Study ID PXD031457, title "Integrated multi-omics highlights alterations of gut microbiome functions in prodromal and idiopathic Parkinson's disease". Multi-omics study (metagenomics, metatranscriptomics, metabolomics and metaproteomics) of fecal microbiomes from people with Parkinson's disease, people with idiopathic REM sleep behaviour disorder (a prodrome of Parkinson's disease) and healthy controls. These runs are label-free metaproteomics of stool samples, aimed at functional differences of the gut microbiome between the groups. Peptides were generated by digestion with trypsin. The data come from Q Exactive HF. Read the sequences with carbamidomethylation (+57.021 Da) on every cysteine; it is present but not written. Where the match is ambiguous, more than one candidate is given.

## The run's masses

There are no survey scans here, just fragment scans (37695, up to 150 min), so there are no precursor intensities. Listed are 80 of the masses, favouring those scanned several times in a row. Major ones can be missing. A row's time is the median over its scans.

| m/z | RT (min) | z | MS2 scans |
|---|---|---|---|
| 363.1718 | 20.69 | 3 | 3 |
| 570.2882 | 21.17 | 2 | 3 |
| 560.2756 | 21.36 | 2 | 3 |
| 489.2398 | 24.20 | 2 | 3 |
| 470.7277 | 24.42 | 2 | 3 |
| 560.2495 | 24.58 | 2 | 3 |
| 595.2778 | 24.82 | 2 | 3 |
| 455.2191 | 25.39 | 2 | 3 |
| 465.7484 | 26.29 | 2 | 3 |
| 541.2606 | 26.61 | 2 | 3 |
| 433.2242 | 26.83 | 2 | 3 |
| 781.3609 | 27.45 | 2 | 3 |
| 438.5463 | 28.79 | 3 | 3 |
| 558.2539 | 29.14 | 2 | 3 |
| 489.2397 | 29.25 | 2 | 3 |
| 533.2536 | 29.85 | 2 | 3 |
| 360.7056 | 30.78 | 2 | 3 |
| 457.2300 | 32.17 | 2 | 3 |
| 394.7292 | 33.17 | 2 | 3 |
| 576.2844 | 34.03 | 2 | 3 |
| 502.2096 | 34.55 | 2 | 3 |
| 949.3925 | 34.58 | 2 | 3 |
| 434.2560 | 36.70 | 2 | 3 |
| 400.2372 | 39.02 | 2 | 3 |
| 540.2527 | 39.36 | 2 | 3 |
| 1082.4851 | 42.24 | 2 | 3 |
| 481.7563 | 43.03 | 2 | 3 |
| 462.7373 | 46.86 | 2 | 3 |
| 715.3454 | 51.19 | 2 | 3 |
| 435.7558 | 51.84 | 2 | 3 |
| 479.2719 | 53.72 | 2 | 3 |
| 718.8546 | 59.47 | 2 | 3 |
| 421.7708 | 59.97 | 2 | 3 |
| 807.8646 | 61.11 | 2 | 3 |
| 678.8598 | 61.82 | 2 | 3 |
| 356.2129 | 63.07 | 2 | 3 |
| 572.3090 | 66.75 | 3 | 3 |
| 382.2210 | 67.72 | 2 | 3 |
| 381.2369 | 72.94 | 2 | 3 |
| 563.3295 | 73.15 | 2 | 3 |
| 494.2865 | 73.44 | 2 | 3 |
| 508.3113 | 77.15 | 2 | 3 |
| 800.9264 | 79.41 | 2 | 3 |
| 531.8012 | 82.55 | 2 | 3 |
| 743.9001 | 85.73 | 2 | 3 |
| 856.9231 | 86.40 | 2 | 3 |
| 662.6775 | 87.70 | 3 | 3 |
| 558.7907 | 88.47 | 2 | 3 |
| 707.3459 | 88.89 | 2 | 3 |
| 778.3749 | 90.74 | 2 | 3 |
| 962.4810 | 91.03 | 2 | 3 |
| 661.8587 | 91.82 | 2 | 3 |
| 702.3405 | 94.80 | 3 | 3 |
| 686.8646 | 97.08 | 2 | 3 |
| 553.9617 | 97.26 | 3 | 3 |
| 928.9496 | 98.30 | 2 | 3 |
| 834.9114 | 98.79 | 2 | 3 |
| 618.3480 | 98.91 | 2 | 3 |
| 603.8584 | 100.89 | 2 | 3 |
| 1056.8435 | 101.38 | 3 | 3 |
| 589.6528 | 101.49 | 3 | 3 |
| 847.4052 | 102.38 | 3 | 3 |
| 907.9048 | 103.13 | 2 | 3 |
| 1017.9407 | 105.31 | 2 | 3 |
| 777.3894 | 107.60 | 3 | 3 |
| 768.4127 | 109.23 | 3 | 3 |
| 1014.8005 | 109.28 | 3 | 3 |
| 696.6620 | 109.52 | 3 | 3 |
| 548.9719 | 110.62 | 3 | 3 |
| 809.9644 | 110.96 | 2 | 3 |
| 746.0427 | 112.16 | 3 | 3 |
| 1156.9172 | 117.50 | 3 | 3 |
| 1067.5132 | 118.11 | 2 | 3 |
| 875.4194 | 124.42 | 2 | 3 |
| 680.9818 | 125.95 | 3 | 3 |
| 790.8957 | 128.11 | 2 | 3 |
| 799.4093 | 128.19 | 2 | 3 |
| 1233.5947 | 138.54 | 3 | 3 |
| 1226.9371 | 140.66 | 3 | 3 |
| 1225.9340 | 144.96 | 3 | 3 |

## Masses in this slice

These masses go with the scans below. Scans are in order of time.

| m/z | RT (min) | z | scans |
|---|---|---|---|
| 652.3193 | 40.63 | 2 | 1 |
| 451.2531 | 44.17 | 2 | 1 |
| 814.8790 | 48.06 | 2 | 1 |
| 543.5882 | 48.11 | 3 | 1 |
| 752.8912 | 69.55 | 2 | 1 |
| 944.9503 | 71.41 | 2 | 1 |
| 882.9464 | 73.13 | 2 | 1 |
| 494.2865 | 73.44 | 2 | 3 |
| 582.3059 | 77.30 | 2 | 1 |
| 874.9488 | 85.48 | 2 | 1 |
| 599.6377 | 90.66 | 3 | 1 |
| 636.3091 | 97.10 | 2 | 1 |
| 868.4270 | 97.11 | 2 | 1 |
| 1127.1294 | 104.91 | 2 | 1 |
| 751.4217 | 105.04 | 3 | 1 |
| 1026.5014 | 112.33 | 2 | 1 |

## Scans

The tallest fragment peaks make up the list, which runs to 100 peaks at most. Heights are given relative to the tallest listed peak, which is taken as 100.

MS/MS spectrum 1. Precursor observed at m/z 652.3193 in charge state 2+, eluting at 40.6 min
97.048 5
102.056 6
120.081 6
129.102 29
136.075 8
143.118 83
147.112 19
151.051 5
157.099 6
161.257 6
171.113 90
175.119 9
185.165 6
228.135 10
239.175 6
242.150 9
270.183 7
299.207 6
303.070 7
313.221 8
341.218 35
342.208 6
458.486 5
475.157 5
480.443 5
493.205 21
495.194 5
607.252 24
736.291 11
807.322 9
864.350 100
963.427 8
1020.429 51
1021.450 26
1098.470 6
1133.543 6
Ion assignments: y8 at 864.35, b2 at 171.11, a2 at 143.12, y10 at 1020.43, b4 at 341.22, y1-H2O at 129.10, y5 at 607.25, y4 at 493.21, y1 at 147.11, y6 at 736.29, VGA internal at 228.14, y7 at 807.32, a4 at 313.22, y9 at 963.43, VIG internal at 270.18, imm. E at 102.06, GV internal at 157.10, AENC internal at 475.16
Sequences that fit:
1. AVIGVGAENCADK, very high, 99%

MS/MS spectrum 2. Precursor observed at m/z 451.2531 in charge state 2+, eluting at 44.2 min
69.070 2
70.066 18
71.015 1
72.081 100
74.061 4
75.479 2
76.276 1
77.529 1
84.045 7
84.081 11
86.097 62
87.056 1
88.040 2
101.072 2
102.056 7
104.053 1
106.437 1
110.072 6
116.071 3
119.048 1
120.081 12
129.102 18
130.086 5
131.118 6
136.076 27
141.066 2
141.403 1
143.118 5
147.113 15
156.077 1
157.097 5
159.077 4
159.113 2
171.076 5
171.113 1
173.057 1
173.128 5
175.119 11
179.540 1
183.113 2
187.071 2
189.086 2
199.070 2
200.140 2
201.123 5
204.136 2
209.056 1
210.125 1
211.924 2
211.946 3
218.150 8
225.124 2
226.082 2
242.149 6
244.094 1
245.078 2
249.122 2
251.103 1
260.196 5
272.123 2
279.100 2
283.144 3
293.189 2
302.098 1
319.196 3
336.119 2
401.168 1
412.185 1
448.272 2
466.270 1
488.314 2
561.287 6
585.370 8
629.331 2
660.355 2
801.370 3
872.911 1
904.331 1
Ion assignments: nothing assigned
Sequences that fit: none found

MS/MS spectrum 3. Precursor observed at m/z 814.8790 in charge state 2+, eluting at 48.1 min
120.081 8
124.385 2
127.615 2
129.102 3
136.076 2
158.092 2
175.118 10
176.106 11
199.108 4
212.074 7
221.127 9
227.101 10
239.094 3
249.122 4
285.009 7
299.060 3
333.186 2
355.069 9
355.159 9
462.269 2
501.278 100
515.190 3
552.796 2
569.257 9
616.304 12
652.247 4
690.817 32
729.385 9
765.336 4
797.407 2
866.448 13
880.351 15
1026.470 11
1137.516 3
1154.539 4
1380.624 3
Ion assignments: y5 at 501.28, y12++ at 690.82, y8 at 866.45, y6 at 616.30, y9 at 1026.47, PE internal at 227.10, y1 at 175.12, a2 at 221.13, PEQ internal at 355.16, y10-NH3++ at 569.26, y7 at 729.39, imm. F at 120.08, PEQCHI internal at 765.34, PEQCH internal at 652.25, TP internal at 199.11, y10 at 1154.54, b2 at 249.12, y12 at 1380.62, PEQC internal at 515.19, y10-NH3 at 1137.52, y1-NH3 at 158.09, y3 at 333.19
Sequences that fit:
1. FTPEQCHIDPATGR, very high, 99%

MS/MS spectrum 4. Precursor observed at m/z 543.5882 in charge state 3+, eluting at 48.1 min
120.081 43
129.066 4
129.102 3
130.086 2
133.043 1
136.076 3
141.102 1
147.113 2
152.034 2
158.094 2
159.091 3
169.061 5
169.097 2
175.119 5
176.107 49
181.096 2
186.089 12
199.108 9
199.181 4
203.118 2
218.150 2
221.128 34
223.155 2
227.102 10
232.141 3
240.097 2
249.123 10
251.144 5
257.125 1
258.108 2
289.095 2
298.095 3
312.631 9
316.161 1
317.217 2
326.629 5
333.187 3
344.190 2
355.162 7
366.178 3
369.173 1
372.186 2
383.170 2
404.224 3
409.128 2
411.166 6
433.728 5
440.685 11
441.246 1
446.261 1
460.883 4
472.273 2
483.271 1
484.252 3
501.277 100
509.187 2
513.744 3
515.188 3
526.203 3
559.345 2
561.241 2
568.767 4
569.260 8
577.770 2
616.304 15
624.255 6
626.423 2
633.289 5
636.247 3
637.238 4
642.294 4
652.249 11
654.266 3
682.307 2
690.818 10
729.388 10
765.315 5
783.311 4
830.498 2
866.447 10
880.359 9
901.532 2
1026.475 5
Same neutral mass as scan 3, at another charge and at about the same time. Shared peaks include scan 3's y1, y3, y5, y6, y7, y8, y9 and y12++.
Ion assignments: y5 at 501.28, imm. F at 120.08, a2 at 221.13, y6 at 616.30, PEQCH internal at 652.25, b2 at 249.12, y12++ at 690.82, PE internal at 227.10, y7 at 729.39, y8 at 866.45, TP internal at 199.11, y10-NH3++ at 569.26, PEQ internal at 355.16, y8++ at 433.73, y1 at 175.12, y5++ at 251.14, y11-H2O++ at 633.29, y9 at 1026.48, y10-H2O++ at 568.77, y11++ at 642.29, y12+++ at 460.88, y4 at 404.22, y5-NH3 at 484.25, y3 at 333.19, PEQC internal at 515.19, CH internal at 298.10, y9++ at 513.74, HID internal at 366.18, y2 at 232.14, y1-NH3 at 158.09, y10++ at 577.77, EQ-H2O internal at 240.10, TP-H2O internal at 181.10, EQ internal at 258.11, PA internal at 169.10, QC internal at 289.10, y12-NH3++ at 682.31, y3-NH3 at 316.16, y5-H2O at 483.27, imm. C(cam) at 133.04, PA-CO internal at 141.10
Sequences that fit:
1. FTPEQCHIDPATGR, very high, 99%

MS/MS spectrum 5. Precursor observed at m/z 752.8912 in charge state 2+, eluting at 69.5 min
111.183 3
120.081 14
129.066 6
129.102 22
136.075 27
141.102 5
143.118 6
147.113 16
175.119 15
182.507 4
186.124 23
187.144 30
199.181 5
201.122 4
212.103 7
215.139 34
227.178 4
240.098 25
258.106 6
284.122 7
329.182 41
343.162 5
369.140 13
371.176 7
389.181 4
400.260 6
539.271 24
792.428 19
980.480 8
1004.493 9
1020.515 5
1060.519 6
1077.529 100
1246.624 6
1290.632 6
Ion assignments: nothing assigned
Sequences that fit: none found

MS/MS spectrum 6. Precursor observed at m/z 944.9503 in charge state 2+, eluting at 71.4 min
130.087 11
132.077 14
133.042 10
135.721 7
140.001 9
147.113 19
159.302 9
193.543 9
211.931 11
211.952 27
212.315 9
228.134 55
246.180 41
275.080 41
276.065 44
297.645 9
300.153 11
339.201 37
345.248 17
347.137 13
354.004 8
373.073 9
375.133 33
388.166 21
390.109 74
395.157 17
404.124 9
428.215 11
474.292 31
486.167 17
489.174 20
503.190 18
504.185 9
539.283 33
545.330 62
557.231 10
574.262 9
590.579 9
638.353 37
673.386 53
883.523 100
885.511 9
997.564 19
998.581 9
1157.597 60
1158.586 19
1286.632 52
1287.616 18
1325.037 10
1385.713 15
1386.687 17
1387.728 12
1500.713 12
Ion assignments: nothing assigned
Sequences that fit: unknown

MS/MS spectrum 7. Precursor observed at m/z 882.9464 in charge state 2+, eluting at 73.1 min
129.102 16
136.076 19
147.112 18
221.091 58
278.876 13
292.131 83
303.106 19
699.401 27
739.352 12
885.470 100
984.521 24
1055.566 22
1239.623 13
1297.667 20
Ion assignments: y9 at 885.47, b3 at 292.13, b2 at 221.09, y7 at 699.40, y10 at 984.52, y11 at 1055.57, imm. Y at 136.08, y1 at 147.11, y1-H2O at 129.10
Sequences that fit:
1. YGALGTM[Oxidation]AVGEGGPELVK, high, 90%

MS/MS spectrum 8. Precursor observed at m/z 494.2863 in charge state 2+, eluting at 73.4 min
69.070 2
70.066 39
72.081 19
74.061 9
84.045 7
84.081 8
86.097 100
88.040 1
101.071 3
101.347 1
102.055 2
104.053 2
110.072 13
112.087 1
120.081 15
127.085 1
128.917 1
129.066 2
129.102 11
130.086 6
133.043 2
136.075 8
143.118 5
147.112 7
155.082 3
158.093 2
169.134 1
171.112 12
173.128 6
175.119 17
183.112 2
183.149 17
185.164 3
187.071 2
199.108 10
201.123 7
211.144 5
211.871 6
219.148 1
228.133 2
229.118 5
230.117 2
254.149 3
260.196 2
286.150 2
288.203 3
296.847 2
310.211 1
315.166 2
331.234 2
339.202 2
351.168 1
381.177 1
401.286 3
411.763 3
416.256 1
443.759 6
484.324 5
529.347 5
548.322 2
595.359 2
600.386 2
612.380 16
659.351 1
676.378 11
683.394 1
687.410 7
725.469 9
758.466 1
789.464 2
Ion assignments: imm. L/I at 86.10, imm. P at 70.07, PL-CO internal at 183.15, y1 at 175.12, y5-CH4SO at 612.38, a2 at 171.11, y5 at 676.38, b2 at 199.11, a1 at 74.06, y6-CH4SO at 725.47, imm. Q-NH3 at 84.05, y7++ at 443.76, PL internal at 211.14, y4-CH4SO at 484.32, y7-CH4SO++ at 411.76, y3 at 401.29, y2 at 288.20, imm. Q at 101.07, y1-NH3 at 158.09, y4 at 548.32, y6 at 789.46, PLQ internal at 339.20, imm. M at 104.05, y5-NH3 at 659.35, imm. R-NH3 at 112.09
Sequences that fit:
1. TPLQM[Oxidation]LLR, very high, 99%

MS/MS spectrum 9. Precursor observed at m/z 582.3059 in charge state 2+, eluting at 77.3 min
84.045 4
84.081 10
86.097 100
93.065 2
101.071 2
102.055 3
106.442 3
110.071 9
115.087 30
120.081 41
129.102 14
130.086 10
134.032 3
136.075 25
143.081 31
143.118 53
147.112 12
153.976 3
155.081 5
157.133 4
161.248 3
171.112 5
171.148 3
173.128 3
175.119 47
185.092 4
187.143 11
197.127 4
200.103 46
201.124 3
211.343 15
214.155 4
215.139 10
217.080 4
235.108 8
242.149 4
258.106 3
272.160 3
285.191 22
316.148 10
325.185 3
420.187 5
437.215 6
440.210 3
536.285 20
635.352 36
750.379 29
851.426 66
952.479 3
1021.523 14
Ion assignments: y1 at 175.12, b3 at 200.10, imm. F at 120.08, y5 at 635.35, b2 at 143.08, a2 at 115.09, y4 at 536.29, y9 at 1021.52, y3 at 437.22, y3-NH3 at 420.19, imm. E-H2O at 84.05, imm. E at 102.06
Sequences that fit:
1. AAGVETVVFDR, very high, 99%

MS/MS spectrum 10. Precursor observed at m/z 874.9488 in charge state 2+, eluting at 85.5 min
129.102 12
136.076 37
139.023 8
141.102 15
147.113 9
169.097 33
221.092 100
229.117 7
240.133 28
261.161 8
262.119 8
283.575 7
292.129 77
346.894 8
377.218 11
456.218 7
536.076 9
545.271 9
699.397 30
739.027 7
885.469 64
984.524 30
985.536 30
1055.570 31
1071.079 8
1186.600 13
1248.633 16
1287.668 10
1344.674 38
Compared with scan 7, this peptide measures about 16.00 Da lighter. Recurring here: that scan's b2, b3, y1, y7, y9, y10 and y11.
Ion assignments: b2 at 221.09, b3 at 292.13, y9 at 885.47, y14 at 1344.67, imm. Y at 136.08, y11 at 1055.57, y7 at 699.40, y10 at 984.52, y12 at 1186.60, y1-H2O at 129.10, y13 at 1287.67, b6-H2O at 545.27, y1 at 147.11
Sequences that fit:
1. YGALGTMAVGEGGPELVK, very high, 99%

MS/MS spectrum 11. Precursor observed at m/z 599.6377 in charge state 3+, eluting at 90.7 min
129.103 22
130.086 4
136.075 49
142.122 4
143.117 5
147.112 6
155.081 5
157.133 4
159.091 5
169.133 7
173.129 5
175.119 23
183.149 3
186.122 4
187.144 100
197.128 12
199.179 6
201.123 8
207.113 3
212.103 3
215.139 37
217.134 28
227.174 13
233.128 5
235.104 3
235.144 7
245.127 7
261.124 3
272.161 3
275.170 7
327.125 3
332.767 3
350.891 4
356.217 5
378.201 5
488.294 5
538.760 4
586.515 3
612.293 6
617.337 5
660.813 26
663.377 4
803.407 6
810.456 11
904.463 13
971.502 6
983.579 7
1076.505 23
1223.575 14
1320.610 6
Ion assignments: a2 at 187.14, imm. Y at 136.08, b2 at 215.14, PF-CO internal at 217.13, y11++ at 660.81, y1 at 175.12, y9 at 1076.51, y10 at 1223.58, y7 at 904.46, b2-H2O at 197.13, PF internal at 245.13, y10++ at 612.29, y6 at 803.41, y4 at 488.29, imm. W at 159.09, b3 at 378.20, y5 at 617.34, y9++ at 538.76, GK internal at 186.12
Sequences that fit:
1. TIYVPFGDTWEQGKR, very high, 99%

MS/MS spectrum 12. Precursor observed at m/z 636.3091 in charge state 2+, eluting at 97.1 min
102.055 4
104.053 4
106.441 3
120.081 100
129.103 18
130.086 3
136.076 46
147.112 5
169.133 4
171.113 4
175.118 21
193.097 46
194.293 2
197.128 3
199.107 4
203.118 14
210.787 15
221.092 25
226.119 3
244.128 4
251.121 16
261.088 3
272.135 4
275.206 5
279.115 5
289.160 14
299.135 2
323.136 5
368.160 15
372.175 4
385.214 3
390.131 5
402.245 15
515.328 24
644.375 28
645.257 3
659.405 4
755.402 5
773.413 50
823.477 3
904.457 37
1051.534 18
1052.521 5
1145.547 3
Ion assignments: imm. F at 120.08, y6 at 773.41, a2 at 193.10, imm. Y at 136.08, y7 at 904.46, y5 at 644.38, b2 at 221.09, y4 at 515.33, y1 at 175.12, FM-CO internal at 251.12, b3 at 368.16, y3 at 402.25, y2 at 289.16, y6-H2O at 755.40, FM internal at 279.12, MEE internal at 390.13, y2-NH3 at 272.14, imm. M at 104.05, imm. E at 102.06, EEL internal at 372.18, ME internal at 261.09
Sequences that fit:
1. GYFMEELINR, very high, 99%

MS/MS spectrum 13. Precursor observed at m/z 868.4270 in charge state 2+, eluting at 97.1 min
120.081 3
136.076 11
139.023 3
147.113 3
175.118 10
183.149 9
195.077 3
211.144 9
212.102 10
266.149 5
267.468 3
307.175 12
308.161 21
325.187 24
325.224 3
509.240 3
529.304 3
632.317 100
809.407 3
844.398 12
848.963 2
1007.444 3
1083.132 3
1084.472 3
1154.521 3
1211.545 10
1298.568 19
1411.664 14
Ion assignments: y5 at 632.32, b3 at 325.19, b3-NH3 at 308.16, y11 at 1298.57, y12 at 1411.66, y7 at 844.40, b3-H2O at 307.18, imm. Y at 136.08, y10 at 1211.55, b2 at 212.10, y1 at 175.12, PI-CO internal at 183.15, PI internal at 211.14, y8 at 1007.44, y9 at 1154.52, b2-NH3 at 195.08, imm. F at 120.08
Sequences that fit:
1. NPILSGFYPDPSICR, very high, 99%

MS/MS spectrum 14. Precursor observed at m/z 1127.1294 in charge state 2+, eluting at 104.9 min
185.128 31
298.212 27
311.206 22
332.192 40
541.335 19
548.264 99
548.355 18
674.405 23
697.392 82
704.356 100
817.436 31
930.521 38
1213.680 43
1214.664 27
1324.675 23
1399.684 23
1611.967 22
Ion assignments: y8 at 704.36, y6 at 548.26, y13 at 1213.68, y4 at 332.19, y10 at 930.52, b2 at 185.13, y9 at 817.44, b3 at 298.21, b6 at 541.34
Sequences that fit:
1. AILATAQELQSPVILGVSEGAGK via the M+1 peak, high, 90%

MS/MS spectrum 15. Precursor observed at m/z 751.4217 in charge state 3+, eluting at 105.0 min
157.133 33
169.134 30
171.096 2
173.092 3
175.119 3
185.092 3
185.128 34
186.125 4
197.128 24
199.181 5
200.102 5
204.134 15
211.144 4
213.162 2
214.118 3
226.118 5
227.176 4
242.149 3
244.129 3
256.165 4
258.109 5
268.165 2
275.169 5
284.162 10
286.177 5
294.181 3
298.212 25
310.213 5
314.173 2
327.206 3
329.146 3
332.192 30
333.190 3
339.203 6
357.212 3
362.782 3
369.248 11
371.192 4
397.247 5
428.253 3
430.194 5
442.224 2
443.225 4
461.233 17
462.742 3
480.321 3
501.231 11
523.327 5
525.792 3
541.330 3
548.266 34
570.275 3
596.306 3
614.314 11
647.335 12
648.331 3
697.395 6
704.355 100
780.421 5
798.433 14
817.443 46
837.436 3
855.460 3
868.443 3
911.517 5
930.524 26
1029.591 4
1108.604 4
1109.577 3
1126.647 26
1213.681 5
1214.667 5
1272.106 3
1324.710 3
Ion assignments: y8 at 704.36, y9 at 817.44, b2 at 185.13, y6 at 548.27, a2 at 157.13, PV-CO internal at 169.13, y4 at 332.19, y12 at 1126.65, y10 at 930.52, b3 at 298.21, PV internal at 197.13, y5 at 461.23, y2 at 204.13, b8 at 798.43, y7 at 647.34, b4 at 369.25, SPV internal at 284.16, ATA-H2O internal at 226.12, y3 at 275.17, b9 at 911.52, AQ internal at 200.10, PVI internal at 310.21, IL-CO internal at 199.18, TAQE internal at 430.19, b8-H2O at 780.42, b6-H2O at 523.33, QE internal at 258.11, SPVI internal at 397.25, y13 at 1213.68, LAT internal at 286.18, y11 at 1029.59, y2-H2O at 186.13, b11-H2O at 1108.60, y5-H2O at 443.23, QEL internal at 371.19, IL internal at 227.18, y14-NH3 at 1324.71, LATA internal at 357.21, b6 at 541.33, SP internal at 185.09, LQ internal at 242.15, ATA internal at 244.13, AT internal at 173.09, AQE internal at 329.15, b11-NH3 at 1109.58, LAT-H2O internal at 268.17
Sequences that fit:
1. AILATAQELQSPVILGVSEGAGK, very high, 99%

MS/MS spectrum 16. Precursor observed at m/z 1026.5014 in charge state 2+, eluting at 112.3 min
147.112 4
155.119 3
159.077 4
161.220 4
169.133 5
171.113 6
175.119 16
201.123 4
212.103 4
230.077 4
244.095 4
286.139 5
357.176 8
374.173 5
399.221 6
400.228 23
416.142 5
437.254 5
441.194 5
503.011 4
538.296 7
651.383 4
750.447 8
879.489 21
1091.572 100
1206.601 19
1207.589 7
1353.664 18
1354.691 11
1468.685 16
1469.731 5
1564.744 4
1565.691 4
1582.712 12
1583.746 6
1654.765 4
Ion assignments: y9 at 1091.57, y7 at 879.49, y10 at 1206.60, y11 at 1353.66, y12 at 1468.69, y1 at 175.12, y13 at 1582.71, GIDA internal at 357.18, y6 at 750.45, y4 at 538.30, b2 at 171.11, b4 at 399.22, GID internal at 286.14, PDEV internal at 441.19, y3 at 437.25, DAND internal at 416.14, y13-NH3 at 1565.69, y13-H2O at 1564.74, ND internal at 230.08, y5 at 651.38
Sequences that fit:
1. LGIDANDFDPDEVITYVR, very high, 99%

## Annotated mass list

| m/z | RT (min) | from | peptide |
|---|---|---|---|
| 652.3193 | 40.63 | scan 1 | AVIGVGAENCADK |
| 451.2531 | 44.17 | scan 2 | unassigned |
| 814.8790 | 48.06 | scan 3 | FTPEQCHIDPATGR |
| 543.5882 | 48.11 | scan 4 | FTPEQCHIDPATGR |
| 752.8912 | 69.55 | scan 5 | unassigned |
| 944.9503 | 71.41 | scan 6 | unassigned |
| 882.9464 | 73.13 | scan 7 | YGALGTM[Oxidation]AVGEGGPELVK |
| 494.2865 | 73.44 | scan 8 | TPLQM[Oxidation]LLR |
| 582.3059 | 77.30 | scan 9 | AAGVETVVFDR |
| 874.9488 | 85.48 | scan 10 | YGALGTMAVGEGGPELVK |
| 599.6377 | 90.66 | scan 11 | TIYVPFGDTWEQGKR |
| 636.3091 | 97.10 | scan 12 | GYFMEELINR |
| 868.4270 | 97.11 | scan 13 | NPILSGFYPDPSICR |
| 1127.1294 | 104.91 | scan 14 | AILATAQELQSPVILGVSEGAGK via the M+1 peak |
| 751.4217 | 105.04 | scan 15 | AILATAQELQSPVILGVSEGAGK |
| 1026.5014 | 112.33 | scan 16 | LGIDANDFDPDEVITYVR |